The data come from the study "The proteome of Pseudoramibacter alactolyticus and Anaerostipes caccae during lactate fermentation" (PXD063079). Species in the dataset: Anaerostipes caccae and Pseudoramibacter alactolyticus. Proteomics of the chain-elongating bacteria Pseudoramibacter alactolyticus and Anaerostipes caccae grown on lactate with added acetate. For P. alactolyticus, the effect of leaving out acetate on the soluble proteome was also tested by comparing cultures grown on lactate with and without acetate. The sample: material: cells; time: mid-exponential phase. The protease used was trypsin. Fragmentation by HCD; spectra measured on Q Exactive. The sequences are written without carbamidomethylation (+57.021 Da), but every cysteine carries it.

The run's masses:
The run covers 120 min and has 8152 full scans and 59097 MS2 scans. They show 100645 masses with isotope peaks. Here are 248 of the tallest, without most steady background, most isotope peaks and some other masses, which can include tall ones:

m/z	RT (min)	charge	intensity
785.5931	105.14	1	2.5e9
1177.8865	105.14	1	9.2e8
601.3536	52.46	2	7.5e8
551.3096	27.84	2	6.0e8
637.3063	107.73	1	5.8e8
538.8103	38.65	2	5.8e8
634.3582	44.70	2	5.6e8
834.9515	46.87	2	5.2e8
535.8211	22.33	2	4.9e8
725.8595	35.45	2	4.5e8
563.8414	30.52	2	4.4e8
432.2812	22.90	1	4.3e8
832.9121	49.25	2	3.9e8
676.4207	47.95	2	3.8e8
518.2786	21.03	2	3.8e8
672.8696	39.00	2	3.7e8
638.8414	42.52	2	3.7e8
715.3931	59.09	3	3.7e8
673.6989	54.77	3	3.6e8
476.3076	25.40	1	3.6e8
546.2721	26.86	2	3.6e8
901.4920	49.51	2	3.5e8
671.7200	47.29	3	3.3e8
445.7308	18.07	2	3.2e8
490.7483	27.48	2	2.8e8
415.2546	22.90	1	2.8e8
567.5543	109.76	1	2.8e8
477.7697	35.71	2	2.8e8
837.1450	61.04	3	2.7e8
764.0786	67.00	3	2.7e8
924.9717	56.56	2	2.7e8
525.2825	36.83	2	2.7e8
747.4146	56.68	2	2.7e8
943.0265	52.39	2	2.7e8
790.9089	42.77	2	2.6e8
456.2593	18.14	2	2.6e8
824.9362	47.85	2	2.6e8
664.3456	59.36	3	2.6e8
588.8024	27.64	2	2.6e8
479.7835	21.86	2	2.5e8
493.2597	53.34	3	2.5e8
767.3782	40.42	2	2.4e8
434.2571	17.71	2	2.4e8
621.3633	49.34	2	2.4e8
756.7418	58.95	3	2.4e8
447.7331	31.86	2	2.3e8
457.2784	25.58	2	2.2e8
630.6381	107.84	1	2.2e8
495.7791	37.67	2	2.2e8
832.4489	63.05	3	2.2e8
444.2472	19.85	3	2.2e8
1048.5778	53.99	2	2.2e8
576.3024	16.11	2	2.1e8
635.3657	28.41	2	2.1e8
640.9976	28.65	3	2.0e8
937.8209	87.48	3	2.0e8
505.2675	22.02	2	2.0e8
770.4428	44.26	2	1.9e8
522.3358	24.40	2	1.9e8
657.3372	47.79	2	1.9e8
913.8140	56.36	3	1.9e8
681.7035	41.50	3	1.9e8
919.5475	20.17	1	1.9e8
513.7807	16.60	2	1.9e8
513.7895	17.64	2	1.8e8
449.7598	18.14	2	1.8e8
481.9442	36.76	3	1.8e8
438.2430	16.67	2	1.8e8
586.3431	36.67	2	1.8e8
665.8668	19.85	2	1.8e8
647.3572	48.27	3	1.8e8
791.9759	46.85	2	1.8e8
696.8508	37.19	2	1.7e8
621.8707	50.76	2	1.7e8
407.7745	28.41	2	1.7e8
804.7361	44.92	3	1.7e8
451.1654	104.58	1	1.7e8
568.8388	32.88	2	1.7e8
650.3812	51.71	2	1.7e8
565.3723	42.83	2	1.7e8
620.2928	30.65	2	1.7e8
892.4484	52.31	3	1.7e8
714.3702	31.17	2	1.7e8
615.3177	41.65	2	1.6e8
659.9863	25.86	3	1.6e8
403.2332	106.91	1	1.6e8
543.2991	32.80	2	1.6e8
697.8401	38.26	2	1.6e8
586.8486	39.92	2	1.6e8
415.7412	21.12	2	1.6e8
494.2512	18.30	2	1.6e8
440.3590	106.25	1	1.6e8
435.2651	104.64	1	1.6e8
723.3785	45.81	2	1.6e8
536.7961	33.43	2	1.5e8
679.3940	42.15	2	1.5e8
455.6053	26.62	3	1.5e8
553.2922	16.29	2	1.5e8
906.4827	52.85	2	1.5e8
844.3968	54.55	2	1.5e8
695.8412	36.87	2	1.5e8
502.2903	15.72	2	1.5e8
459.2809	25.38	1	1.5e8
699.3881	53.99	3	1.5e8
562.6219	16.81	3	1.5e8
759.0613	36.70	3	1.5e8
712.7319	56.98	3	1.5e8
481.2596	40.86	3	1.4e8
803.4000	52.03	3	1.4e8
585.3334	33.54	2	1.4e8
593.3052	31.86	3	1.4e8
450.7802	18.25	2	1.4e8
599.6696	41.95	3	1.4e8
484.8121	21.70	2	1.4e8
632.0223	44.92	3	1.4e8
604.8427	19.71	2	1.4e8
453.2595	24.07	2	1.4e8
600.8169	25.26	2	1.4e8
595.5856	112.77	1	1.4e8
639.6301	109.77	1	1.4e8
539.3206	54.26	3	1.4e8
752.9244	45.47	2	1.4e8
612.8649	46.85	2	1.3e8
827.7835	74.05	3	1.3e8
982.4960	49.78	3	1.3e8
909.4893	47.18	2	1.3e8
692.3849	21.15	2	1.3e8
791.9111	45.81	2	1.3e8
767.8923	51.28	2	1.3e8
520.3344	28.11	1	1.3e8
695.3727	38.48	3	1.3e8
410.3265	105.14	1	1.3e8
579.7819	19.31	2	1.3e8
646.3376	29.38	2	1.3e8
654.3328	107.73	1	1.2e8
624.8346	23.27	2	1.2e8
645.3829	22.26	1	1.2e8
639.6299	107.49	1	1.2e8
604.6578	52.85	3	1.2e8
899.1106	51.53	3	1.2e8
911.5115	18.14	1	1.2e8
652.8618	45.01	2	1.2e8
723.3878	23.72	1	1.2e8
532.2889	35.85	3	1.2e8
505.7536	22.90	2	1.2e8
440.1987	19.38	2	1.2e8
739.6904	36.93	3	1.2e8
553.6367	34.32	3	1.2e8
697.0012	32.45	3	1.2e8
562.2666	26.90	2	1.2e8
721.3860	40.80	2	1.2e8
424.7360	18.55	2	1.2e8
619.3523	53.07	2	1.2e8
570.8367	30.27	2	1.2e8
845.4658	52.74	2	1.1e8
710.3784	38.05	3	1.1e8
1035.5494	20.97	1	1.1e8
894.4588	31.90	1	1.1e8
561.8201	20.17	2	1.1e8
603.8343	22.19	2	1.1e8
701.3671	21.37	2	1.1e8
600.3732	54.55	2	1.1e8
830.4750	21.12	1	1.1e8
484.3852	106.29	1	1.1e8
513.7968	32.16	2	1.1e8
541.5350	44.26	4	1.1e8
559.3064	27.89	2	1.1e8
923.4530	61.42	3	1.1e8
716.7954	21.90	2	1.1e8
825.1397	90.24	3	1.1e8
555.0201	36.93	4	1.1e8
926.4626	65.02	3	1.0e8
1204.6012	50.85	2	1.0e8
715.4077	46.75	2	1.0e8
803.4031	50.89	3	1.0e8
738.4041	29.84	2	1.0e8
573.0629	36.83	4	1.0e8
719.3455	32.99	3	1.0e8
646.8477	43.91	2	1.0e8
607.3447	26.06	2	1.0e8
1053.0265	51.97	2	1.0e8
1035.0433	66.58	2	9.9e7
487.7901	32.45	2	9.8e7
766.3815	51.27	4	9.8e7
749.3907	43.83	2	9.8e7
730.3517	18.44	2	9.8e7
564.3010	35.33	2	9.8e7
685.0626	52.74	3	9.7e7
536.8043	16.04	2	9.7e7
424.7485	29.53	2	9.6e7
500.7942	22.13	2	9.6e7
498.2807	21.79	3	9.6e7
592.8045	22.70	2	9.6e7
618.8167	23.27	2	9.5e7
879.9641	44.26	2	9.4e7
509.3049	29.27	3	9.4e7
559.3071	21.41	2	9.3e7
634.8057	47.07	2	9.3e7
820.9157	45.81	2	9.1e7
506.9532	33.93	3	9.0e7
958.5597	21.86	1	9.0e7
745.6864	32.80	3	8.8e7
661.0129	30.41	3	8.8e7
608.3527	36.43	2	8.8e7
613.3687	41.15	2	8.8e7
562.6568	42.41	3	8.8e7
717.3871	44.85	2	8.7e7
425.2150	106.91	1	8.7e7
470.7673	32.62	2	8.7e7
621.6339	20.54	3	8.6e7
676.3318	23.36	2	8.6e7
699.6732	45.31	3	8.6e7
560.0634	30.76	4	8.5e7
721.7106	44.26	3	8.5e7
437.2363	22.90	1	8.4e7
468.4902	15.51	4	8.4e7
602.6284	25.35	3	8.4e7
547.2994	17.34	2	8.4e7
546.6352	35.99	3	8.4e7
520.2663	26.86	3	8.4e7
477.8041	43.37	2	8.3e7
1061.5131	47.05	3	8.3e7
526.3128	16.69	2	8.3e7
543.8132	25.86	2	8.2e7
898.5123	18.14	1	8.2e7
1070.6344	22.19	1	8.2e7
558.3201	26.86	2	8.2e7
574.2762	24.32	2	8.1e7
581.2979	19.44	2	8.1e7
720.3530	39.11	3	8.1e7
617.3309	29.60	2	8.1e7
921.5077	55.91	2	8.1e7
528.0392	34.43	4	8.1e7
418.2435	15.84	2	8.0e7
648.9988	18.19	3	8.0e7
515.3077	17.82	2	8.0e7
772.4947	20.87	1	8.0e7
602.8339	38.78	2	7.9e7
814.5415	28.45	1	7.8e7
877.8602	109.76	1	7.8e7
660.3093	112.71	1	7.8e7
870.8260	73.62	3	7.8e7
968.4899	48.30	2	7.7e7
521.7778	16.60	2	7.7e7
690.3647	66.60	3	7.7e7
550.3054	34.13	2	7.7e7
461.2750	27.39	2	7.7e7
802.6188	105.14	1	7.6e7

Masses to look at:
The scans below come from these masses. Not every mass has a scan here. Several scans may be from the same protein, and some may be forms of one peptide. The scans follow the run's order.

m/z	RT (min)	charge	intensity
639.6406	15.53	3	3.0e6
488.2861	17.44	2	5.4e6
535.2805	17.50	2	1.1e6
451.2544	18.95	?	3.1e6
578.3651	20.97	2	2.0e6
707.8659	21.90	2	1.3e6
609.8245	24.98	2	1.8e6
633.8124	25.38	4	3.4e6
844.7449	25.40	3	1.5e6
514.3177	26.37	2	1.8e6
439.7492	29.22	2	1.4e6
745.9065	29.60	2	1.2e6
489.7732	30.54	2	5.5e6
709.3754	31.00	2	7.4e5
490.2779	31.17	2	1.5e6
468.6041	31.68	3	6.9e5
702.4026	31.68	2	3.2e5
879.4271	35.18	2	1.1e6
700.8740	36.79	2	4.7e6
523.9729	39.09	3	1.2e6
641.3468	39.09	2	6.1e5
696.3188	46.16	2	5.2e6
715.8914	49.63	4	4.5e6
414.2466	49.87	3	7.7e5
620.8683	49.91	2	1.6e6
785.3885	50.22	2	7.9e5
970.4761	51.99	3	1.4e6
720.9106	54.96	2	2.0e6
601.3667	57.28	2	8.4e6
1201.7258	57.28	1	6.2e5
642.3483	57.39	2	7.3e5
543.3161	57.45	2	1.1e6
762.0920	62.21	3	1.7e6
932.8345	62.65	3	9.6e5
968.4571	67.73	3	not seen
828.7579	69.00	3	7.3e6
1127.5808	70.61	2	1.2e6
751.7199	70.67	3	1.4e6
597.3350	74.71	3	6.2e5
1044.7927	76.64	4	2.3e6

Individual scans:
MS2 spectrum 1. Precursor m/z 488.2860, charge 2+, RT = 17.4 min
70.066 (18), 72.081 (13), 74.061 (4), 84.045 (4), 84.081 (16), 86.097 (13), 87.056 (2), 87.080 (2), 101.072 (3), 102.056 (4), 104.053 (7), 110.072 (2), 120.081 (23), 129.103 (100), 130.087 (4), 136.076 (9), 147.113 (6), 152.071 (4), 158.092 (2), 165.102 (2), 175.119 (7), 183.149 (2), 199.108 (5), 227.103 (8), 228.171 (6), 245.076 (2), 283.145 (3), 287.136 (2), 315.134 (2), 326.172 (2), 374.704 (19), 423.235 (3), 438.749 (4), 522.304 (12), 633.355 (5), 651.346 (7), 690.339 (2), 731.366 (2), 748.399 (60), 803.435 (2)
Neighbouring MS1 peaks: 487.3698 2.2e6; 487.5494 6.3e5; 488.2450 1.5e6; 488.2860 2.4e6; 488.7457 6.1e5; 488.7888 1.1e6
Candidates, best first:
1. VKPEVFTR, 99%
From: AICARFT/IMPCHase bienzyme (ANACAC_02685, B0MGH2, Anaerostipes caccae)
Interpreted peaks: immonium P (70.066) | immonium V (72.081) | immonium T (74.061) | immonium E-H2O (84.045) | immonium K-NH3 (84.081) | immonium E (102.056) | immonium F (120.081) | y1-NH3 (158.092) | y1 (175.119) | internal PE-CO (199.108) | internal PE (227.103) | b2 (228.171) | internal PEV (326.172) | y6++ (374.704) | y3 (423.235) | y7++ (438.749) | y4 (522.304) | y5 (651.346) | y6-NH3 (731.366) | y6 (748.399)

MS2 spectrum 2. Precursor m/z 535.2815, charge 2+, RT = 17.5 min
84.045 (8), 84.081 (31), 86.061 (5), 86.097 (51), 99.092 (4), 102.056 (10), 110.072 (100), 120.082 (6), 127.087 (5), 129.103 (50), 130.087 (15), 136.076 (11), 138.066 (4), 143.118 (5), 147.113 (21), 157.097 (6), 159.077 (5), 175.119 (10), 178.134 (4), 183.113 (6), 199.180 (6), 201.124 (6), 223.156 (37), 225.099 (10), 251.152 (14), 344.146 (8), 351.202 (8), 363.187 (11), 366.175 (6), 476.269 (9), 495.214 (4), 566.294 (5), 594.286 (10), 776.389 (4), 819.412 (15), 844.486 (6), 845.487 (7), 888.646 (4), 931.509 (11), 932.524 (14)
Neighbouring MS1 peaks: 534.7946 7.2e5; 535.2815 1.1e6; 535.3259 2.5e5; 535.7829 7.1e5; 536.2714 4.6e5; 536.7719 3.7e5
Candidates, best first:
1. HIDEVLSEK, 99%
From: phosphoenolpyruvate--glycerone phosphotransferase (ANACAC_02145, B0MFP6, Anaerostipes caccae)
Interpreted peaks: immonium E-H2O (84.045) | immonium K-NH3 (84.081) | immonium L/I (86.097) | immonium E (102.056) | immonium H (110.072) | y1-H2O (129.103) | y1-NH3 (130.087) | y1 (147.113) | internal LS-H2O (183.113) | internal LS (201.124) | a2 (223.156) | b2 (251.152) | internal DEV (344.146) | y3 (363.187) | b3 (366.175) | y4 (476.269) | b4 (495.214) | a5 (566.294) | b5 (594.286) | b7-H2O (776.389) | y7 (819.412)

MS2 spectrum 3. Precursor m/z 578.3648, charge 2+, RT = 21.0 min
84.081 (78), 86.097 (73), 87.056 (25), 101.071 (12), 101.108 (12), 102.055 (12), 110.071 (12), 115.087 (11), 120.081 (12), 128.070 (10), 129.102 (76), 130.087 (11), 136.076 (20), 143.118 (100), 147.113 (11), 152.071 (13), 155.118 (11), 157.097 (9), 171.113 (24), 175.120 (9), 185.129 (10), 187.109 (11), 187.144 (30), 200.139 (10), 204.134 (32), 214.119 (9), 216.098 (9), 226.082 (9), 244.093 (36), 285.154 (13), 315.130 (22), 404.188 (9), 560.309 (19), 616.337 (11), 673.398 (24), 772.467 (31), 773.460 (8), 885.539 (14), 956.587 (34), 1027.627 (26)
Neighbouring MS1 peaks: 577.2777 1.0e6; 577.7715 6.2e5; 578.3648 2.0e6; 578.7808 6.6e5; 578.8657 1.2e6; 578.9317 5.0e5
Candidates, best first:
1. KAALVLSQAVR, 99%
From: Pantothenate synthetase (panC, B0MHZ8, Anaerostipes caccae)
Interpreted peaks: immonium K-NH3 (84.081) | immonium L/I (86.097) | immonium Q (101.071) | a1 (101.108) | y1 (175.120) | b2 (200.139) | y5 (560.309) | y6 (673.398) | y7 (772.467) | y8 (885.539) | y9 (956.587) | y10 (1027.627)

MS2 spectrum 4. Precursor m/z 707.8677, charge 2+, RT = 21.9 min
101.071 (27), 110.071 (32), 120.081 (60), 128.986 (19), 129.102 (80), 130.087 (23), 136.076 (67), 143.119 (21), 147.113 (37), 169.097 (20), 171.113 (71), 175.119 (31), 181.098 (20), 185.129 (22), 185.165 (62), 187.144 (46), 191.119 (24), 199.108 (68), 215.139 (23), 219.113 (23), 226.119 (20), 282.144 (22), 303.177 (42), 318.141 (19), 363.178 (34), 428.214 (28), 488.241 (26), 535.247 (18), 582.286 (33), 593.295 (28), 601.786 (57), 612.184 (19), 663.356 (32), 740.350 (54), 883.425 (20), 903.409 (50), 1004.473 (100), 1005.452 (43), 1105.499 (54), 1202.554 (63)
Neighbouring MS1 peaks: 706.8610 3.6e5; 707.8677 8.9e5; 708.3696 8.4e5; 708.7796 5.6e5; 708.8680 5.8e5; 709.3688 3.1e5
Candidates, best first:
1. LVPTTYSAANSYK, 99%
From: ComEC family competence protein (ANACAC_00558, B0MAI3, Anaerostipes caccae)
Interpreted peaks: y1-H2O (129.102) | y1-NH3 (130.087) | immonium Y (136.076) | y1 (147.113) | a2 (185.165) | y5 (582.286) | y11++ (601.786) | y7 (740.350) | y8 (903.409) | y9 (1004.473) | y10 (1105.499) | y11 (1202.554)

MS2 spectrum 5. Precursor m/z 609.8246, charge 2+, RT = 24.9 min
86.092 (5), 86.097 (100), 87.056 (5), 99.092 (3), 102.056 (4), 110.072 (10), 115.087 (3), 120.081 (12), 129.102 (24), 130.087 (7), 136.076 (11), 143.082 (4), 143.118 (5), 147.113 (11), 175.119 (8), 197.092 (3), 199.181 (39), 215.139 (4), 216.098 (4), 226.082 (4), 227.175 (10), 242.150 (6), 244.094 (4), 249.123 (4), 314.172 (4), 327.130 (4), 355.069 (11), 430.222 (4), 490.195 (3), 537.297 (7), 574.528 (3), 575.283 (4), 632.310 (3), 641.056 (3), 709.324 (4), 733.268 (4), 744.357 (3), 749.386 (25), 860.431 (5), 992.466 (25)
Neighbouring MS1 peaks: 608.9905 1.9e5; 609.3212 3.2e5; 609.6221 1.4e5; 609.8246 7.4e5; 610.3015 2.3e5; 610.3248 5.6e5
Candidates, best first:
1. IINEPDNYLK, 55%
2. something else, 45%
From: phosphoenolpyruvate--glycerone phosphotransferase (ANACAC_02145, B0MFP6, Anaerostipes caccae), if the peptide is right
Interpreted peaks: immonium L/I (86.097) | immonium N (87.056) | immonium E (102.056) | y1-H2O (129.102) | y1-NH3 (130.087) | immonium Y (136.076) | y1 (147.113) | a2 (199.181) | internal NE-CO (216.098) | internal NE-H2O (226.082) | b2 (227.175) | internal NE (244.094) | internal PDN (327.130) | internal PDNY (490.195) | y4 (537.297) | y6 (749.386) | y8 (992.466)

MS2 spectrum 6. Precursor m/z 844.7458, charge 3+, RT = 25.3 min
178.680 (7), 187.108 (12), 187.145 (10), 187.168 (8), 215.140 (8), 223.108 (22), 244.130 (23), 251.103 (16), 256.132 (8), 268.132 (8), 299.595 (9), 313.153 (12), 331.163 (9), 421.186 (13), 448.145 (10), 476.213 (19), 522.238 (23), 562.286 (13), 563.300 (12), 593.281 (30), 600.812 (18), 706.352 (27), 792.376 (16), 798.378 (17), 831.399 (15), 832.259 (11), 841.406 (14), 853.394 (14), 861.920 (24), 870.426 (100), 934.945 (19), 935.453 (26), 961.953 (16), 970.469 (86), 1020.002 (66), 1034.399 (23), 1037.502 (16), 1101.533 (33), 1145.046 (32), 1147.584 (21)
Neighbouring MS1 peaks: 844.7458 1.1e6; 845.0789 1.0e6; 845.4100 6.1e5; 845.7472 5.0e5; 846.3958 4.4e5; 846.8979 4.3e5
Candidates, best first:
1. SGVSYVAEPGGSIRDDHVIATCNK, 90%
From: AICARFT/IMPCHase bienzyme (ANACAC_02685, B0MGH2, Anaerostipes caccae)
Interpreted peaks: internal VS (187.108) | internal SY-CO (223.108) | b3 (244.130) | internal SY (251.103) | b4-H2O (313.153) | b4 (331.163) | y3 (421.186) | b5-H2O (476.213) | y4 (522.238) | y5 (593.281) | y6 (706.352) | y16-NH3++ (861.920) | y16++ (870.426) | y17++ (934.945) | y17++ iso1 (935.453) | b19-NH3++ (961.953) | b19++ (970.469) | y19++ (1020.002) | y20++ (1101.533) | y21++ (1145.046)

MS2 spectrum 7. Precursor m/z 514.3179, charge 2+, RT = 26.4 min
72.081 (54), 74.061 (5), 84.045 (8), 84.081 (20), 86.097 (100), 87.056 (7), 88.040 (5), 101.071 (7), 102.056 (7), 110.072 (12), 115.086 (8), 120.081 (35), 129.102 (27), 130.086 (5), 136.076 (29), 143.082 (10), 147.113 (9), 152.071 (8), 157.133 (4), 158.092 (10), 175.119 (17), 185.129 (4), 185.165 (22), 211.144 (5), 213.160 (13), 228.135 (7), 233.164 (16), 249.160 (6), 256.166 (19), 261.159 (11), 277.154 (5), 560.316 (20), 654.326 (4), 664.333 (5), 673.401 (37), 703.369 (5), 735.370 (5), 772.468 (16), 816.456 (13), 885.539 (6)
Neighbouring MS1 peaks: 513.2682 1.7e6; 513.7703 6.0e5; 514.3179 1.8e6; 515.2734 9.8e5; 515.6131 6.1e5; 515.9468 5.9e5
Compared with scan 3, the neutral mass is about 128.09 Da lighter. Shared peaks include that scan's y1, y5, y6 and y7.
Candidates, best first:
1. AALVLSQAVR, 99%
From: Pantothenate synthetase (panC, B0MHZ8, Anaerostipes caccae)
Interpreted peaks: immonium V (72.081) | immonium Q-NH3 (84.045) | immonium L/I (86.097) | immonium Q (101.071) | a2 (115.086) | b2 (143.082) | internal AL-CO (157.133) | y1-NH3 (158.092) | y1 (175.119) | internal AL (185.129) | internal LV-CO (185.165) | internal LV (213.160) | b3 (256.166) | y5 (560.316) | y6 (673.401) | y7 (772.468)

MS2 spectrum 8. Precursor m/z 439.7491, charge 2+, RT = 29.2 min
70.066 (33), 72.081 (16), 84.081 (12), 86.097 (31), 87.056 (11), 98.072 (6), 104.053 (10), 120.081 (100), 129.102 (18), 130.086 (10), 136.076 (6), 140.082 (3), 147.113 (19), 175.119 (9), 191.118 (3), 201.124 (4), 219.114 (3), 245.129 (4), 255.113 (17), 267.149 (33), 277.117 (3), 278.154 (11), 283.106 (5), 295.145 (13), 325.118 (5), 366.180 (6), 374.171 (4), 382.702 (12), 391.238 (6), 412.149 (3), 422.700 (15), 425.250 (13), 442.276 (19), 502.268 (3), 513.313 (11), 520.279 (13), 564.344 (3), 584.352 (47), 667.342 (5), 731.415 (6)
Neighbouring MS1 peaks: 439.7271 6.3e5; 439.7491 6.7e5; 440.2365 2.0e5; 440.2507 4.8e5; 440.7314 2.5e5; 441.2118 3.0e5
Candidates, best first:
1. FFAAPGIR, 99%
From: Aminotransferase (ANACAC_00126, B0M9G3, Anaerostipes caccae)
Interpreted peaks: immonium P (70.066) | immonium L/I (86.097) | immonium F (120.081) | y1 (175.119) | internal FA-CO (191.118) | internal FA (219.114) | a2 (267.149) | b2 (295.145) | b3 (366.180) | y4-NH3 (425.250) | y4 (442.276) | y5 (513.313) | y6 (584.352) | y7 (731.415)

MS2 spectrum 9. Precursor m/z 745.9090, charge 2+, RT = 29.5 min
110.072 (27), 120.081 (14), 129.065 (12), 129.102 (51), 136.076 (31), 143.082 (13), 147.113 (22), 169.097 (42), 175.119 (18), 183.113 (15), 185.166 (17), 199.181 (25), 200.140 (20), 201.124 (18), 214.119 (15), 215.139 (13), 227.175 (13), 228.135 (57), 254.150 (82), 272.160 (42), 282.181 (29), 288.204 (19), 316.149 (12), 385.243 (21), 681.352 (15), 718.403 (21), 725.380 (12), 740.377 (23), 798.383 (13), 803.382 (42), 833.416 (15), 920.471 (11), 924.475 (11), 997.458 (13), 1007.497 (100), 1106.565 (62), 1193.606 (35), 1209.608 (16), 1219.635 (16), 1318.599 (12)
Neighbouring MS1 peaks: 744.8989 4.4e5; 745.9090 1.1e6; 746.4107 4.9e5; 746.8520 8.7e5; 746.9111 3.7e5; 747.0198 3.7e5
Candidates, best first:
1. GTIIVSSDGTNLSVK, 90%
From: ComEC family competence protein (ANACAC_00558, B0MAI3, Anaerostipes caccae)
Interpreted peaks: y1-H2O (129.102) | y1 (147.113) | b3-H2O (254.150) | b3 (272.160) | b4 (385.243) | y7 (718.403) | y9 (920.471) | y10 (1007.497) | y11 (1106.565) | y12 (1219.635)

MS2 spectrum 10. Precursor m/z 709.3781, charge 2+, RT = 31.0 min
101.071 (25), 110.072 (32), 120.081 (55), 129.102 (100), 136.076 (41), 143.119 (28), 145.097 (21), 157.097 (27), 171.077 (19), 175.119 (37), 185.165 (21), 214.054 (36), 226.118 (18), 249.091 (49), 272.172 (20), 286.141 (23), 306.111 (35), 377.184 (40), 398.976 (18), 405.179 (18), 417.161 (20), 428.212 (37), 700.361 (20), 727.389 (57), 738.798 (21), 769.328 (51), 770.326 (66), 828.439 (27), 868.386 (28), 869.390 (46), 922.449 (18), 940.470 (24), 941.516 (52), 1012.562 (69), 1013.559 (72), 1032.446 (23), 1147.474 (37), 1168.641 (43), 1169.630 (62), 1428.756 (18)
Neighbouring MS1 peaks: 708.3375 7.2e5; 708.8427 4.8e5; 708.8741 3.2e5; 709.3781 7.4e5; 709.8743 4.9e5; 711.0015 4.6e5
Candidates, best first:
1. TM(+15.99)GVALTPCVVPR at M+1, 99%
From: phosphoenolpyruvate--glycerone phosphotransferase (ANACAC_02145, B0MFP6, Anaerostipes caccae)
Interpreted peaks: y1 (175.119) | b2 (249.091) | y2 (272.172) | b3 (306.111) | a4 (377.184) | b4 (405.179) | p-NH3++ (700.361) | y6 (727.389) | y7 (828.439) | y8 (941.516) | y9 (1012.562) | y9 iso1 (1013.559) | y11 (1168.641)

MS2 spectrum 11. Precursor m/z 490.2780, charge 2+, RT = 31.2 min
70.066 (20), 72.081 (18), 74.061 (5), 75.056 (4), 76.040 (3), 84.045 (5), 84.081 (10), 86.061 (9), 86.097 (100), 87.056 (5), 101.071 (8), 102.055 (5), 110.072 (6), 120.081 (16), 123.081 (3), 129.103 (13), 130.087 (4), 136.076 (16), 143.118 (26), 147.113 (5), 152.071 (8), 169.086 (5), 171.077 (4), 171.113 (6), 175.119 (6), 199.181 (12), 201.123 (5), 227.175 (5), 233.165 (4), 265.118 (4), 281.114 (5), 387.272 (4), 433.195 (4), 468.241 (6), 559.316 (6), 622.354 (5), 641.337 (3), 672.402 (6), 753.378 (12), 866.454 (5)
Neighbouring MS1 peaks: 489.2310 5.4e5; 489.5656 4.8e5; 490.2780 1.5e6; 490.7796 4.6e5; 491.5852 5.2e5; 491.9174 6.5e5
Candidates, best first:
1. ILGLDYGTK, 98%
From: Putative pre-16S rRNA nuclease (ANACAC_01782, B0MDY9, Anaerostipes caccae)
Interpreted peaks: immonium T (74.061) | immonium K-NH3 (84.081) | immonium L/I (86.097) | y1-H2O (129.103) | y1-NH3 (130.087) | immonium Y (136.076) | internal LG-CO (143.118) | y1 (147.113) | internal LG (171.113) | a2 (199.181) | b2 (227.175) | y4 (468.241) | y7 (753.378) | y8 (866.454)

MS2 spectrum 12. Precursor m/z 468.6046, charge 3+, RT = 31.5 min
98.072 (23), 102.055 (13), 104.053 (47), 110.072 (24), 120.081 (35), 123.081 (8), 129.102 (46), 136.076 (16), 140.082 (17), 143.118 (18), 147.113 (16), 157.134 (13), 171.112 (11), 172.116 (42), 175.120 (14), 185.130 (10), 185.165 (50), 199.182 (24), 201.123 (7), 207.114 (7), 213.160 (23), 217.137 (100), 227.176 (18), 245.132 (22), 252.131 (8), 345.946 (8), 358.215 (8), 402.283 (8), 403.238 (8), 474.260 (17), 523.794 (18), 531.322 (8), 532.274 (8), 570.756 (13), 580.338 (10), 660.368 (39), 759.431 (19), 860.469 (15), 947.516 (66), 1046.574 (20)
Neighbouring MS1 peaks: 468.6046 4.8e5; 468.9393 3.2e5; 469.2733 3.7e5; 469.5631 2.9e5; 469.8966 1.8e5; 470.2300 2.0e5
Candidates, best first:
1. MIIVSTVEEVRK, 99%
From: Pantothenate synthetase (panC, B0MHZ8, Anaerostipes caccae)
Interpreted peaks: immonium E (102.055) | immonium M (104.053) | y1-H2O (129.102) | y1 (147.113) | internal IV-CO (185.165) | internal II-CO (199.182) | internal TV (201.123) | internal IV (213.160) | a2 (217.137) | internal II (227.176) | b2 (245.132) | b3 (358.215) | y3 (402.283) | y8++ (474.260) | y9++ (523.794) | y4 (531.322) | y10++ (580.338) | y5 (660.368) | y6 (759.431) | y7 (860.469) | y8 (947.516) | y9 (1046.574)

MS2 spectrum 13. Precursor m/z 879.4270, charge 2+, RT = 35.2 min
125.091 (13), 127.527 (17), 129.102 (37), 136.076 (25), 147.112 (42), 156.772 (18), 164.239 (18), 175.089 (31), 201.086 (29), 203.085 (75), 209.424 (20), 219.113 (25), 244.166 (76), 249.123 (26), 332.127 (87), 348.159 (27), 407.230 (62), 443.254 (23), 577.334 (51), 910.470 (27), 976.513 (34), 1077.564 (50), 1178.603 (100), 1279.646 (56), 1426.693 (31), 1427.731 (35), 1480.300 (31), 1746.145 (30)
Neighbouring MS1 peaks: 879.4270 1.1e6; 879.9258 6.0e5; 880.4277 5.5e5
Candidates, best first:
1. MAEFTTTEGNVGIYPK, 99%
From: ATP synthase epsilon chain (atpC, B0MFM4, Anaerostipes caccae)
Interpreted peaks: y1-H2O (129.102) | immonium Y (136.076) | y1 (147.112) | a2 (175.089) | internal AE (201.086) | b2 (203.085) | y2 (244.166) | internal FT (249.123) | b3 (332.127) | y3 (407.230) | y5 (577.334) | y9 (976.513) | y10 (1077.564) | y11 (1178.603) | y12 (1279.646)

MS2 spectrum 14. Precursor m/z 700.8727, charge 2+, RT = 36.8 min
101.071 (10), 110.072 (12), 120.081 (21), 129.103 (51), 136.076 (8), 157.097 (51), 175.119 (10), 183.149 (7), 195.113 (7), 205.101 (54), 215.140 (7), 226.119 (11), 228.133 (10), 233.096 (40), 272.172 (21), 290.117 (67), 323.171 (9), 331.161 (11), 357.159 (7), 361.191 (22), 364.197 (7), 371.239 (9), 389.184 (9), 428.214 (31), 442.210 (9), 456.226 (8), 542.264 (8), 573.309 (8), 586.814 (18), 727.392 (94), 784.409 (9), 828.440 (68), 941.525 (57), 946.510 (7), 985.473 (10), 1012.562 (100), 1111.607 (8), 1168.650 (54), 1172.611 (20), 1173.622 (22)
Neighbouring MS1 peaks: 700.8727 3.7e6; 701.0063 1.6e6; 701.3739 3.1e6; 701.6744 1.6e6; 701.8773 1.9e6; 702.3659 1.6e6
Candidates, best first:
1. TMGVALTPCVVPR, 99%
From: phosphoenolpyruvate--glycerone phosphotransferase (ANACAC_02145, B0MFP6, Anaerostipes caccae)
Interpreted peaks: internal GV-CO (129.103) | internal GV (157.097) | y1 (175.119) | a2 (205.101) | internal LT (215.140) | internal GVA (228.133) | b2 (233.096) | y2 (272.172) | b3 (290.117) | internal PCV (357.159) | a4 (361.191) | y6++ (364.197) | y3 (371.239) | b4 (389.184) | b5-H2O (442.210) | internal PCVV (456.226) | b6 (573.309) | y6 (727.392) | y7 (828.440) | y8 (941.525) | y9 (1012.562) | y11 (1168.650)

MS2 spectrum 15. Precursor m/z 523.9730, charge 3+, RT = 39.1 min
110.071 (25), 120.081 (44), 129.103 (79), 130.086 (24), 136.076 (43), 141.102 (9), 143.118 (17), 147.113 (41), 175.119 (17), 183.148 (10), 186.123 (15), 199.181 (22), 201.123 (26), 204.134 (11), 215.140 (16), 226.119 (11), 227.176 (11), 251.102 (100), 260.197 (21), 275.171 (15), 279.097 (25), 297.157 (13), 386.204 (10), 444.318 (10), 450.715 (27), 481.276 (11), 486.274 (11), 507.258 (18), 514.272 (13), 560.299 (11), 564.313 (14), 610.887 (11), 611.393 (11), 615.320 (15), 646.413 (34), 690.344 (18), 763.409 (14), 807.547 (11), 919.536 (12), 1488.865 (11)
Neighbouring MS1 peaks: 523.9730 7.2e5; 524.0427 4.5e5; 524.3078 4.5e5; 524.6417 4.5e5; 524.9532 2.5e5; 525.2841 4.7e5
Candidates, best first:
1. DYAGKEVHLIAILK, 99%
From: Hypoxanthine phosphoribosyltransferase (hpt, B0MEQ8, Anaerostipes caccae)
Interpreted peaks: immonium H (110.071) | y1-H2O (129.103) | y1-NH3 (130.086) | immonium Y (136.076) | y1 (147.113) | internal GK (186.123) | internal LI-CO (199.181) | internal LI (227.176) | a2 (251.102) | y2 (260.197) | b2 (279.097) | internal AGKE (386.204) | y4 (444.318) | b8++ (450.715) | b9++ (507.258) | y11++ (610.887) | y11++ iso1 (611.393) | y12++ (646.413) | y7 (807.547)

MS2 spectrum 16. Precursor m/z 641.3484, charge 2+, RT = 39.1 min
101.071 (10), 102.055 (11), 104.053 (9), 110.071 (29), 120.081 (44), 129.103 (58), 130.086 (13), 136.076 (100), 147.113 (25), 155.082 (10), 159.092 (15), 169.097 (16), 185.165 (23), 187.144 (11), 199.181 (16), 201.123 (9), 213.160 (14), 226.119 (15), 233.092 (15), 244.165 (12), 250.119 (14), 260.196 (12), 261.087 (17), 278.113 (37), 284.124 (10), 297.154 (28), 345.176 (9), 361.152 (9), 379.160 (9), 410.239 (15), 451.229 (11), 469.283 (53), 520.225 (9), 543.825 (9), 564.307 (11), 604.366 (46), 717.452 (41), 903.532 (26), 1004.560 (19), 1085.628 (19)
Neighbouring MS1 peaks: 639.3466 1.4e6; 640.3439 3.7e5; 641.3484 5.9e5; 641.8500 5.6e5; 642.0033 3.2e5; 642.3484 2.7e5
Candidates, best first:
1. YNTWLGSTVIK, 99%
From: ComEC family competence protein (ANACAC_00558, B0MAI3, Anaerostipes caccae)
Interpreted peaks: y1-H2O (129.103) | y1-NH3 (130.086) | immonium Y (136.076) | y1 (147.113) | immonium W (159.092) | internal VI-CO (185.165) | internal TV (201.123) | internal VI (213.160) | a2 (250.119) | y2 (260.196) | b2-NH3 (261.087) | b2 (278.113) | internal GSTV (345.176) | b3-H2O (361.152) | b3 (379.160) | y6 (604.366) | y7 (717.452) | y8 (903.532)

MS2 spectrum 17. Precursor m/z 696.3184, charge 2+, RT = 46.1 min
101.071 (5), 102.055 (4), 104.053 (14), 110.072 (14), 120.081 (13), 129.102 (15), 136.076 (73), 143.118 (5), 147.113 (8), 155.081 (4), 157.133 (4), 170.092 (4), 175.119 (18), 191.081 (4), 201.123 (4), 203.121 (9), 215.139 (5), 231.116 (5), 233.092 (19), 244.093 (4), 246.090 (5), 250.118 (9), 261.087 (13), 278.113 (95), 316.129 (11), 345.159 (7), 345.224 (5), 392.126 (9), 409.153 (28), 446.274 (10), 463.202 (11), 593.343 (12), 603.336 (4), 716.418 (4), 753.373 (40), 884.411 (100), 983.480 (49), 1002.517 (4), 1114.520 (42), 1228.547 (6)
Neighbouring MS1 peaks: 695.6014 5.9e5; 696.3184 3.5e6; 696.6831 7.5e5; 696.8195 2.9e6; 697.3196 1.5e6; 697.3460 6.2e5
Candidates, best first:
1. YNMVMCFTGIR, 99%
From: AICARFT/IMPCHase bienzyme (ANACAC_02685, B0MGH2, Anaerostipes caccae)
Interpreted peaks: immonium M (104.053) | immonium F (120.081) | immonium Y (136.076) | y1 (175.119) | internal MV-CO (203.121) | internal MV (231.116) | internal NM (246.090) | a2 (250.118) | b2-NH3 (261.087) | b2 (278.113) | internal NMV (345.159) | y3 (345.224) | b3-NH3 (392.126) | b3 (409.153) | y4 (446.274) | y5 (593.343) | y6 (753.373) | y7 (884.411) | y8 (983.480) | y9 (1114.520)

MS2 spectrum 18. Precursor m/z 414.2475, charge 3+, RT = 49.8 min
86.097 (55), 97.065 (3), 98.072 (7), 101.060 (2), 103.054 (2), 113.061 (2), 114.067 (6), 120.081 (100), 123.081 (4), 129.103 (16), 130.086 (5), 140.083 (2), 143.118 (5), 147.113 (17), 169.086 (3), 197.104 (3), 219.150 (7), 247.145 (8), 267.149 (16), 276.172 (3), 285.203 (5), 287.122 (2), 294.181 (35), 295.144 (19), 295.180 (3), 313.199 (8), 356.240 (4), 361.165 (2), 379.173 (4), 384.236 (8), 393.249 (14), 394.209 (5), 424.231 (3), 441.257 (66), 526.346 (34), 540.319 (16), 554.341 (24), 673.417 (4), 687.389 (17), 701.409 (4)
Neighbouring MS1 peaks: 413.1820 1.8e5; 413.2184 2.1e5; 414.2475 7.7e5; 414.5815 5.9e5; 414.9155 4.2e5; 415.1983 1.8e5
Candidates, best first:
1. RGVAGIFFVFK, 99%
From: phosphoenolpyruvate--glycerone phosphotransferase (ANACAC_02145, B0MFP6, Anaerostipes caccae)
Interpreted peaks: immonium L/I (86.097) | immonium F (120.081) | y1-H2O (129.103) | y1-NH3 (130.086) | y1 (147.113) | b2-NH3 (197.104) | internal FV-CO (219.150) | internal FV (247.145) | internal FF-CO (267.149) | y2-H2O (276.172) | a3 (285.203) | y2 (294.181) | internal FF (295.144) | b3 (313.199) | a4 (356.240) | b4 (384.236) | y3 (393.249) | b5-NH3 (424.231) | b5 (441.257) | a6 (526.346) | y4 (540.319) | b6 (554.341) | a7 (673.417) | y5 (687.389) | b7 (701.409)

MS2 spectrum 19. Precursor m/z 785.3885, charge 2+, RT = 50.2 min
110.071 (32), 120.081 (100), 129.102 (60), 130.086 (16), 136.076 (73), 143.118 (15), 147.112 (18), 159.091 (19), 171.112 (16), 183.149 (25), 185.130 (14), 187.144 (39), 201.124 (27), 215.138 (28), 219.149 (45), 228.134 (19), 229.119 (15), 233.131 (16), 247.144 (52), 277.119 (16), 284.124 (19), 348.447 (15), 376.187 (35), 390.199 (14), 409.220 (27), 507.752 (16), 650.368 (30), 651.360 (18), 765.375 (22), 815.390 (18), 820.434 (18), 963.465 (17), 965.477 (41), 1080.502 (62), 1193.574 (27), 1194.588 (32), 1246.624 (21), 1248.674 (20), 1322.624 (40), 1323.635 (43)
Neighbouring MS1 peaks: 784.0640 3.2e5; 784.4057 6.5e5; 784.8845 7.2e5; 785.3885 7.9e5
Candidates, best first:
1. VFELDEADQIFSR at M+1, 99%
From: DNA polymerase I (polA, B0ME26, Anaerostipes caccae)
Interpreted peaks: immonium F (120.081) | internal LD-CO (201.124) | a2 (219.149) | internal LD (229.119) | b2 (247.144) | internal FE (277.119) | b3 (376.187) | y3 (409.220) | y5 (650.368) | y6 (765.375) | y8 (965.477) | y9 (1080.502) | y10 (1193.574) | y11 (1322.624) | y11 iso1 (1323.635)

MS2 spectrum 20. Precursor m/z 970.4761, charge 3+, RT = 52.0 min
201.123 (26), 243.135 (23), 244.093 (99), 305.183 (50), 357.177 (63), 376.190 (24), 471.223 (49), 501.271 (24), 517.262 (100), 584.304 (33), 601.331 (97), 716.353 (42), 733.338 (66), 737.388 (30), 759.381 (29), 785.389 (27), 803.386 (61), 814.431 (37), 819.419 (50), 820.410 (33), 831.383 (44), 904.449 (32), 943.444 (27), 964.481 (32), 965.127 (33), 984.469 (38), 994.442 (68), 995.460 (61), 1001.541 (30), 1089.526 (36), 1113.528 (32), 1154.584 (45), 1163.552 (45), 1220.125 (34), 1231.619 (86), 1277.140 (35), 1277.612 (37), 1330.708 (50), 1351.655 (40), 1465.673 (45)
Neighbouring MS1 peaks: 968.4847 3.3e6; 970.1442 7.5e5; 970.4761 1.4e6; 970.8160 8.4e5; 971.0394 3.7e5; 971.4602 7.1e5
Candidates, best first:
1. NELNIDKDFFN(+0.98)DIVTENKELPDSAK, 30%
2. NELNIDKDFFNDIVTENKELPDSAK at M+1, 10%
3. something else, 60%
From: AICARFT/IMPCHase bienzyme (ANACAC_02685, B0MGH2, Anaerostipes caccae), if the peptide is right
Interpreted peaks (top candidate): y2-NH3 (201.123) | internal EL (243.135) | b2 (244.093) | y3 (305.183) | b3 (357.177) | b4 (471.223) | y9++ (501.271) | y5 (517.262) | b5 (584.304) | y7 (759.381) | b14-NH3++ (831.383) | p-H2O+++ (964.481) | y17++ (984.469) | y9 (1001.541) | b9 (1089.526) | y10-NH3 (1113.528) | y20++ (1163.552) | y11 (1231.619) | y22++ (1277.140) | y12 (1330.708)

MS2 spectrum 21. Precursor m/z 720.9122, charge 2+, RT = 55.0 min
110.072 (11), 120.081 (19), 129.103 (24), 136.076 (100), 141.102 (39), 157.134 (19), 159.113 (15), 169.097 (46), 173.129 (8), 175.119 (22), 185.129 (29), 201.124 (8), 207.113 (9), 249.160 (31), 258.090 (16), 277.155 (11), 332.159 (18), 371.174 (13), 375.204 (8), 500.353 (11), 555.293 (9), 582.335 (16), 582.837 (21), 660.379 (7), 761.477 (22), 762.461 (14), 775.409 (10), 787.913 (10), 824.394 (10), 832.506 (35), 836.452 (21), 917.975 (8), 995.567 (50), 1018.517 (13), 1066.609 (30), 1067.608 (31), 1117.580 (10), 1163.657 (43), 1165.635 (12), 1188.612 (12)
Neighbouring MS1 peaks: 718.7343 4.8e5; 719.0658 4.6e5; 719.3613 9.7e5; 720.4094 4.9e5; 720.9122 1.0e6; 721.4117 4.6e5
Candidates, best first:
1. IYPAYANFLLVR at M+1, 99%
From: Aminotransferase (ANACAC_00126, B0M9G3, Anaerostipes caccae)
Interpreted peaks: immonium F (120.081) | immonium Y (136.076) | internal PA-CO (141.102) | internal PA (169.097) | y1 (175.119) | a2 (249.160) | b2 (277.155) | internal YPA (332.159) | internal NFL (375.204) | y4 (500.353) | y10++ (582.335) | y10++ iso1 (582.837) | y7 (832.506) | y8 (995.567) | y9 (1066.609) | y9 iso1 (1067.608) | y10 (1163.657)

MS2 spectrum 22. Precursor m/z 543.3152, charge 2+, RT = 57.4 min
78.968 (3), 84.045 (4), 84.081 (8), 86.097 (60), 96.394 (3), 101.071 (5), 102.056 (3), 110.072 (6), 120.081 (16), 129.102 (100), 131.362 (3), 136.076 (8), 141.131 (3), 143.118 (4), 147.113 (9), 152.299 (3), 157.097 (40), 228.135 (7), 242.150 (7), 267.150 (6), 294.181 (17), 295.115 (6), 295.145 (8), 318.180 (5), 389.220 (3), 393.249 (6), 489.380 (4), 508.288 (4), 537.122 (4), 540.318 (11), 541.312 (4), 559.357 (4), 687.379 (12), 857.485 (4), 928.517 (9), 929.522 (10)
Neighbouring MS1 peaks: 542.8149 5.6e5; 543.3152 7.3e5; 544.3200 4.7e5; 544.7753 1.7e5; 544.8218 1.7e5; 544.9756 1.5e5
Candidates, best first:
1. GVAGIFFVFK at M+1, 99%
From: phosphoenolpyruvate--glycerone phosphotransferase (ANACAC_02145, B0MFP6, Anaerostipes caccae)
Interpreted peaks: immonium K-NH3 (84.081) | immonium L/I (86.097) | immonium F (120.081) | a2 (129.102) | y1 (147.113) | b2 (157.097) | b3 (228.135) | internal AGI (242.150) | b4-H2O (267.150) | y2 (294.181) | internal FF (295.145) | internal GIF (318.180) | internal AGIF (389.220) | y3 (393.249) | y4 (540.318) | y5 (687.379) | y7 (857.485) | y8 (928.517) | y8 iso1 (929.522)

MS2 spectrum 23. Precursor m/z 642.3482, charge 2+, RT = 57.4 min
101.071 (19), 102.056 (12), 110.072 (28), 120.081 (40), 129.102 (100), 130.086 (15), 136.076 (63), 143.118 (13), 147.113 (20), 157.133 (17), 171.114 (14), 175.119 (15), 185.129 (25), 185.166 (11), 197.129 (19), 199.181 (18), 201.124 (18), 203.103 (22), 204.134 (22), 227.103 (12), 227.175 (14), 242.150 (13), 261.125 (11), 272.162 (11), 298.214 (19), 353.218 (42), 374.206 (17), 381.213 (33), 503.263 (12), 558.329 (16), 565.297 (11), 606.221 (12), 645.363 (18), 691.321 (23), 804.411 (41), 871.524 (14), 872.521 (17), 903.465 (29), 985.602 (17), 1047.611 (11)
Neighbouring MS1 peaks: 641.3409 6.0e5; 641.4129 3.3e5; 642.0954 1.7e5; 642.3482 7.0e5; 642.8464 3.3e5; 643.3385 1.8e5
Candidates, best first:
1. (-17.03)-QLGVVLFEHMK, 90%
From: DNA polymerase I (polA, B0ME26, Anaerostipes caccae)
Interpreted peaks: immonium Q (101.071) | immonium E (102.056) | immonium H (110.072) | immonium F (120.081) | y1-H2O (129.102) | y1-NH3 (130.086) | y1 (147.113) | a2 (197.129) | y2-NH3 (261.125) | a4 (353.218) | b4 (381.213) | y5 (691.321) | y6 (804.411) | y7 (903.465)

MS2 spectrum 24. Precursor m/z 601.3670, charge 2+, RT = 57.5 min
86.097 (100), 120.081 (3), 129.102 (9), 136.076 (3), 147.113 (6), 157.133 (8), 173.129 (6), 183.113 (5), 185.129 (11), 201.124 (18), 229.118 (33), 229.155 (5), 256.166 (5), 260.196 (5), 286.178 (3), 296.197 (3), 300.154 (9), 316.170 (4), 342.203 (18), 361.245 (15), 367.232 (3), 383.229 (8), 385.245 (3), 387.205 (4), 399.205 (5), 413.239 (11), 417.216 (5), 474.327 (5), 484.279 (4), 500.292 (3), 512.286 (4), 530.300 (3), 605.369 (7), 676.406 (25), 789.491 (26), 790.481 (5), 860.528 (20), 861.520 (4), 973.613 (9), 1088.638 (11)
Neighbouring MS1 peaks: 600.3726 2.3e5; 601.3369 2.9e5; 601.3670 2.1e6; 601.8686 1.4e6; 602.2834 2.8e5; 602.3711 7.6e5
Candidates, best first:
1. IDLAIAMITLK, 99%
From: AICARFT/IMPCHase bienzyme (ANACAC_02685, B0MGH2, Anaerostipes caccae)
Interpreted peaks: immonium L/I (86.097) | y1-H2O (129.102) | y1 (147.113) | internal LA-CO (157.133) | internal LA (185.129) | a2 (201.124) | b2 (229.118) | internal AIA (256.166) | y2 (260.196) | internal DLA (300.154) | internal IAM (316.170) | b3 (342.203) | y3 (361.245) | a4 (385.245) | internal AIAM (387.205) | b4 (413.239) | internal AMIT (417.216) | y4 (474.327) | y5 (605.369) | y6 (676.406) | y7 (789.491) | y8 (860.528) | y9 (973.613) | y10 (1088.638)

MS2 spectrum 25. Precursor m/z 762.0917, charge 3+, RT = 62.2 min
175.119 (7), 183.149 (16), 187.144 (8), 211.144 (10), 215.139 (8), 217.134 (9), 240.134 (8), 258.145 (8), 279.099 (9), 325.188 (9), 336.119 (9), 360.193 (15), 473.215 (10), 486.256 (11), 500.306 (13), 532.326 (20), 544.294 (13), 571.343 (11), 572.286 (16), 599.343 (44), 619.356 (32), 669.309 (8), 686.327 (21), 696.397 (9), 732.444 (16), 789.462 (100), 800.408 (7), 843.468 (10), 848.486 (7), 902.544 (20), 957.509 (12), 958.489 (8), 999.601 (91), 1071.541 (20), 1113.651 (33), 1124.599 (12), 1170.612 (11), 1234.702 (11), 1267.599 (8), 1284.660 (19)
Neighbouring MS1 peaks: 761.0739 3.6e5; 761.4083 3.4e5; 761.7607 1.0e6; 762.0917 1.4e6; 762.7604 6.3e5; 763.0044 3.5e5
Candidates, best first:
1. KEDIIPFGGNVNPLGISPLFR at M+1, 99%
From: Aminotransferase (ANACAC_00126, B0M9G3, Anaerostipes caccae)
Interpreted peaks: y1 (175.119) | internal IP-CO (183.149) | internal IP (211.144) | b2-H2O (240.134) | b2 (258.145) | internal NPL (325.188) | internal PFGGN (473.215) | b4 (486.256) | y9++ (500.306) | y4 (532.326) | a5 (571.343) | internal PFGGNV (572.286) | b5 (599.343) | y5 (619.356) | b6 (696.397) | y6 (732.444) | y7 (789.462) | b7 (843.468) | y8 (902.544) | b9 (957.509) | y9 (999.601) | b10 (1071.541) | y10 (1113.651) | b11 (1170.612) | b12 (1284.660)

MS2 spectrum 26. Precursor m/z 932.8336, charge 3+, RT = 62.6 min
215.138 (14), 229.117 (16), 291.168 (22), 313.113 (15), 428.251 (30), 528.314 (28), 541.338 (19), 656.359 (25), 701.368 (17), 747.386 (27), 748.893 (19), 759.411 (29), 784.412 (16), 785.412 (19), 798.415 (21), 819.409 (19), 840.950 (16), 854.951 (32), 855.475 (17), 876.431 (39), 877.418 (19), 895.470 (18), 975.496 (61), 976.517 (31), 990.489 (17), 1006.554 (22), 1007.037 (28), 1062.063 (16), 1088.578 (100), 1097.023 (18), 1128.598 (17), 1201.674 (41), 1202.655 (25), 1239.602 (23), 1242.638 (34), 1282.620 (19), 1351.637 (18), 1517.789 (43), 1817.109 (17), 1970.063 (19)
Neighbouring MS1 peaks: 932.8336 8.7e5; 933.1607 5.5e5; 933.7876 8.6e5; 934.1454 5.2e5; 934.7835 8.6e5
Candidates, best first:
1. IAKDLDEPIEDKEVLIVEDIIDSGK, 99%
From: Hypoxanthine phosphoribosyltransferase (hpt, B0MEQ8, Anaerostipes caccae)
Interpreted peaks: internal DL (229.117) | y3 (291.168) | b4 (428.251) | b5 (541.338) | b6 (656.359) | y7 (747.386) | b7 (785.412) | b14++ (798.415) | b15++ (854.951) | y8 (876.431) | y9 (975.496) | y18++ (1006.554) | y19-H2O++ (1062.063) | y10 (1088.578) | y20++ (1128.598) | y11 (1201.674) | b11 (1239.602) | y22++ (1242.638)

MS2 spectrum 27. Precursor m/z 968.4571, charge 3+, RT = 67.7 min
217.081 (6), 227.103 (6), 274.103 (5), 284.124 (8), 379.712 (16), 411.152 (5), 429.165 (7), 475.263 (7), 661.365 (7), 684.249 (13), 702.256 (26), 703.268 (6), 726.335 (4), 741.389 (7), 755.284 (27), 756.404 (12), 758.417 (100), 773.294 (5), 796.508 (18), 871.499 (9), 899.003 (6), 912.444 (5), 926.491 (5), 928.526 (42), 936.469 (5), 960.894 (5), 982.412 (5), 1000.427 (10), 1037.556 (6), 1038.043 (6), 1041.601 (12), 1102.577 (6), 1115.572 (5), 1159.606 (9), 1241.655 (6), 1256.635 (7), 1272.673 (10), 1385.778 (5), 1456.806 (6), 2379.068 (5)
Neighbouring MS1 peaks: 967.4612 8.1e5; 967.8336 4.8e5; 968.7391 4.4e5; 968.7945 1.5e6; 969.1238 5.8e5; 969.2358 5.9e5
Candidates, best first: no confident match

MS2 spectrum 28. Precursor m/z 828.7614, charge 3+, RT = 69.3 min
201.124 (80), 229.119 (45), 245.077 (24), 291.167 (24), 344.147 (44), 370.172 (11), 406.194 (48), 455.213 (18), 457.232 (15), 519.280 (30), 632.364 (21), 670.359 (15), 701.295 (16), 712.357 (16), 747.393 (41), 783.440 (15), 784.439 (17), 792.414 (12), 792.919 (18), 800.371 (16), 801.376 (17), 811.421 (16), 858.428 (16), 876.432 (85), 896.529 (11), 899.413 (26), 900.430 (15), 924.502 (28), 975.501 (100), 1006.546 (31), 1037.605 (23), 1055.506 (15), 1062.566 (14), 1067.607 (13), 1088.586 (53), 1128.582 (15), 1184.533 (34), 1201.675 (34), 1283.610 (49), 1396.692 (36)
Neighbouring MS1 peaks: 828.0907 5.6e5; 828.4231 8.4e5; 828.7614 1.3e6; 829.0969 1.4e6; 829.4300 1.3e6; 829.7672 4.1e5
Against scan 26, the neutral mass is about 312.22 Da lighter. Recurring here: scan 26's y3, y7, y8, y9, y10, y11, y18++ and y20++. Moved by the same mass: scan 26's b5 to 229.119 (b2 here), b6 to 344.147 (b3 here).
Candidates, best first:
1. DLDEPIEDKEVLIVEDIIDSGK, 99%
From: Hypoxanthine phosphoribosyltransferase (hpt, B0MEQ8, Anaerostipes caccae)
Interpreted peaks: a2 (201.124) | b2 (229.119) | internal DE (245.077) | y3 (291.167) | b3 (344.147) | y4 (406.194) | internal LDEP (455.213) | internal IVED (457.232) | y5 (519.280) | y6 (632.364) | internal PIEDKE (712.357) | y7 (747.393) | y8-H2O (858.428) | y8 (876.432) | y9 (975.501) | y18++ (1006.546) | b9 (1055.506) | y19-NH3++ (1062.566) | y10 (1088.586) | y20++ (1128.582) | b10 (1184.533) | y11 (1201.675) | b11 (1283.610) | b12 (1396.692)

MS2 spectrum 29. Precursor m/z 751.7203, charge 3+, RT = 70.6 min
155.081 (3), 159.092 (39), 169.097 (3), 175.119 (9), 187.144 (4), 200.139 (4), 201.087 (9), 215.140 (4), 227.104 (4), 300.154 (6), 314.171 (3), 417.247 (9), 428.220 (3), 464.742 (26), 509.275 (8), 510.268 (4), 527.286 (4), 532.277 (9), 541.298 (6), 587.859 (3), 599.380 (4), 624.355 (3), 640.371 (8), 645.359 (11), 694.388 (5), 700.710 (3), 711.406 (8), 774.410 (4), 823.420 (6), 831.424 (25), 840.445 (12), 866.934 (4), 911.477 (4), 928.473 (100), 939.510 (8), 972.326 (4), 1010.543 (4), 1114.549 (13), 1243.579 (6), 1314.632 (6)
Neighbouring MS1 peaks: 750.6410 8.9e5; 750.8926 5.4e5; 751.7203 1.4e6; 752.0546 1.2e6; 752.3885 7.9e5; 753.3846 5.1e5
Candidates, best first:
1. EAVNILAEVAEWPGEIDLER, 99%
From: ATP synthase epsilon chain (atpC, B0MFM4, Anaerostipes caccae)
Interpreted peaks: internal PG (155.081) | immonium W (159.092) | y1 (175.119) | b2 (201.087) | b3 (300.154) | y5-H2O++ (314.171) | y3 (417.247) | y8++ (464.742) | b5-H2O (509.275) | b5 (527.286) | y4 (532.277) | b6 (640.371) | y5 (645.359) | b7-NH3 (694.388) | b7 (711.406) | y6 (774.410) | b8-NH3 (823.420) | y7 (831.424) | b8 (840.445) | y16-H2O++ (911.477) | y8 (928.473) | b9 (939.510) | b10 (1010.543) | y9 (1114.549) | y10 (1243.579) | y11 (1314.632)

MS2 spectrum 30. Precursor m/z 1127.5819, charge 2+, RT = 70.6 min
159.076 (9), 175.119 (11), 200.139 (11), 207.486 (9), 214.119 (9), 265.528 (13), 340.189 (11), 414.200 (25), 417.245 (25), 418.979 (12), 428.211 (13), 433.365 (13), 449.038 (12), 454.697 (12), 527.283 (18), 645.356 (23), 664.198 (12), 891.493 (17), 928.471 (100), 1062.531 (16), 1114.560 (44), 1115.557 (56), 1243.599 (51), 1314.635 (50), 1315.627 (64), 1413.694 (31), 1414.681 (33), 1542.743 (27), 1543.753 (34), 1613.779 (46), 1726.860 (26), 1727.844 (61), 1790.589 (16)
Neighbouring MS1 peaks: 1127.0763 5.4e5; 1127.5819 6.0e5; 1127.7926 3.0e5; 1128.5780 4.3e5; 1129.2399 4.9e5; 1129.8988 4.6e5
Candidates, best first:
1. EAVNILAEVAEWPGEIDLER at M+1, 99%
From: ATP synthase epsilon chain (atpC, B0MFM4, Anaerostipes caccae)
Interpreted peaks: y1 (175.119) | internal VN (214.119) | b4 (414.200) | y3 (417.245) | b5 (527.283) | y5 (645.356) | y8 (928.471) | y9 (1114.560) | y9 iso1 (1115.557) | y10 (1243.599) | y11 (1314.635) | y12 (1413.694) | y13 (1542.743) | y13 iso1 (1543.753) | y14 (1613.779) | y15 (1726.860)

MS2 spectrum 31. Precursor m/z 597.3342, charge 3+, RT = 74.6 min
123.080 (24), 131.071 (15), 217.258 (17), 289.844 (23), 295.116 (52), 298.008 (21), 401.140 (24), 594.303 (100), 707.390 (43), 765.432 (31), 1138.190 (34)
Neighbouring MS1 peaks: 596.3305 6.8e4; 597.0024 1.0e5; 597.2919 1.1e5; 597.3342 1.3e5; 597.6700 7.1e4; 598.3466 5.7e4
Candidates, best first:
1. GLHTNAILGFLNIMFK at M+1, 60%
2. something else, 40%
From: DNA polymerase I (polA, B0ME26, Anaerostipes caccae), if the peptide is right
Interpreted peaks: b6 (594.303) | b7 (707.390) | y6 (765.432)

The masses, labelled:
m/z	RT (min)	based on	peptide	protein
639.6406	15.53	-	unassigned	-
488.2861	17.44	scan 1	VKPEVFTR	AICARFT/IMPCHase bienzyme (B0MGH2)
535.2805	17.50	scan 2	HIDEVLSEK	phosphoenolpyruvate--glycerone phosphotransferase (B0MFP6)
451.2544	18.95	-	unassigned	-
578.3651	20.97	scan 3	KAALVLSQAVR	panC
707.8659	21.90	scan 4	LVPTTYSAANSYK	ComEC family competence protein (B0MAI3)
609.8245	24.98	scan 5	IINEPDNYLK (uncertain)	phosphoenolpyruvate--glycerone phosphotransferase (B0MFP6), if the peptide is right
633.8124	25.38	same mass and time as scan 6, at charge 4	SGVSYVAEPGGSIRDDHVIATCNK	AICARFT/IMPCHase bienzyme (B0MGH2)
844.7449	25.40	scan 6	SGVSYVAEPGGSIRDDHVIATCNK	AICARFT/IMPCHase bienzyme (B0MGH2)
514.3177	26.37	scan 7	AALVLSQAVR	panC
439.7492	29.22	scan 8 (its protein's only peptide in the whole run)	FFAAPGIR	Aminotransferase (B0M9G3) (rests on one peptide)
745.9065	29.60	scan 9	GTIIVSSDGTNLSVK	ComEC family competence protein (B0MAI3)
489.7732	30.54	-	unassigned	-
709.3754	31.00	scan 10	TM(+15.99)GVALTPCVVPR at M+1	phosphoenolpyruvate--glycerone phosphotransferase (B0MFP6)
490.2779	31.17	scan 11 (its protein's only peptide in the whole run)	ILGLDYGTK	Putative pre-16S rRNA nuclease (B0MDY9) (rests on one peptide)
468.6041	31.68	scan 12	MIIVSTVEEVRK	panC
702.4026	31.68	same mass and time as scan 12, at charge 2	MIIVSTVEEVRK	panC
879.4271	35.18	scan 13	MAEFTTTEGNVGIYPK	atpC
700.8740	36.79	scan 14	TMGVALTPCVVPR	phosphoenolpyruvate--glycerone phosphotransferase (B0MFP6)
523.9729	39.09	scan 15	DYAGKEVHLIAILK	hpt
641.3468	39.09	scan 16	YNTWLGSTVIK	ComEC family competence protein (B0MAI3)
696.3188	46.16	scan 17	YNMVMCFTGIR	AICARFT/IMPCHase bienzyme (B0MGH2)
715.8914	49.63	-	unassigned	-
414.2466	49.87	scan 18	RGVAGIFFVFK	phosphoenolpyruvate--glycerone phosphotransferase (B0MFP6)
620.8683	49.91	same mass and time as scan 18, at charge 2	RGVAGIFFVFK	phosphoenolpyruvate--glycerone phosphotransferase (B0MFP6)
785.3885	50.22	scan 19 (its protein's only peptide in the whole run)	VFELDEADQIFSR at M+1	polA (rests on one peptide)
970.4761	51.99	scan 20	NELNIDKDFFN(+0.98)DIVTENKELPDSAK (only a guess)	AICARFT/IMPCHase bienzyme (B0MGH2), if the peptide is right
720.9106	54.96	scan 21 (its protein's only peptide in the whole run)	IYPAYANFLLVR at M+1	Aminotransferase (B0M9G3) (rests on one peptide)
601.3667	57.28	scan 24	IDLAIAMITLK	AICARFT/IMPCHase bienzyme (B0MGH2)
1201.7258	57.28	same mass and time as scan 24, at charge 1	IDLAIAMITLK	AICARFT/IMPCHase bienzyme (B0MGH2)
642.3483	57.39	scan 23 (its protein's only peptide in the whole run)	(-17.03)-QLGVVLFEHMK	polA (rests on one peptide)
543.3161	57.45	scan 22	GVAGIFFVFK at M+1	phosphoenolpyruvate--glycerone phosphotransferase (B0MFP6)
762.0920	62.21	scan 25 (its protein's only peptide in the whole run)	KEDIIPFGGNVNPLGISPLFR at M+1	Aminotransferase (B0M9G3) (rests on one peptide)
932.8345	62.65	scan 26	IAKDLDEPIEDKEVLIVEDIIDSGK	hpt
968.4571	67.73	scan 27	unassigned	-
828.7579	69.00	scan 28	DLDEPIEDKEVLIVEDIIDSGK	hpt
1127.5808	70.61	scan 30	EAVNILAEVAEWPGEIDLER at M+1	atpC
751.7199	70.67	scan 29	EAVNILAEVAEWPGEIDLER	atpC
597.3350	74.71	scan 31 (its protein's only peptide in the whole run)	GLHTNAILGFLNIMFK at M+1 (uncertain)	polA, if the peptide is right (rests on one peptide)
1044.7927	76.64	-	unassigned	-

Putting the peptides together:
- Scans 1, 6, 17 and 24: 4 peptides of AICARFT/IMPCHase bienzyme (ANACAC_02685, B0MGH2, Anaerostipes caccae). These scans cover residues 216-226, 314-321 and 354-388 of its 392 residues. Scan 20 may belong here too.
- Scans 2, 10, 14, 18 and 22: 4 peptides of phosphoenolpyruvate--glycerone phosphotransferase (ANACAC_02145, B0MFP6, Anaerostipes caccae). These scans cover residues 153-163, 191-203 and 280-288 of its 335 residues. Scan 5 may belong here too.
- Scans 3, 7 and 12: 3 peptides of Pantothenate synthetase (panC, B0MHZ8, Anaerostipes caccae). These scans cover residues 1-12 and 197-207 of its 278 residues.
- Scans 4, 9 and 16: 3 peptides of ComEC family competence protein (ANACAC_00558, B0MAI3, Anaerostipes caccae). These scans cover residues 327-341, 378-390 and 450-460 of its 574 residues.
- Scans 8, 21 and 25: 3 peptides of Aminotransferase (ANACAC_00126, B0M9G3, Anaerostipes caccae). These scans cover residues 24-44, 221-228 and 296-307 of its 362 residues.
- Scans 13, 29 and 30: 2 peptides of ATP synthase epsilon chain (atpC, B0MFM4, Anaerostipes caccae). These scans cover residues 24-39 and 76-95 of its 135 residues.
- Scans 15, 26 and 28: 3 peptides of Hypoxanthine phosphoribosyltransferase (hpt, B0MEQ8, Anaerostipes caccae). These scans cover residues 29-42 and 81-105 of its 174 residues.
- Scans 19 and 23: 2 peptides of DNA polymerase I (polA, B0ME26, Anaerostipes caccae). These scans cover residues 305-317 and 539-549 of its 880 residues. Scan 31 may belong here too.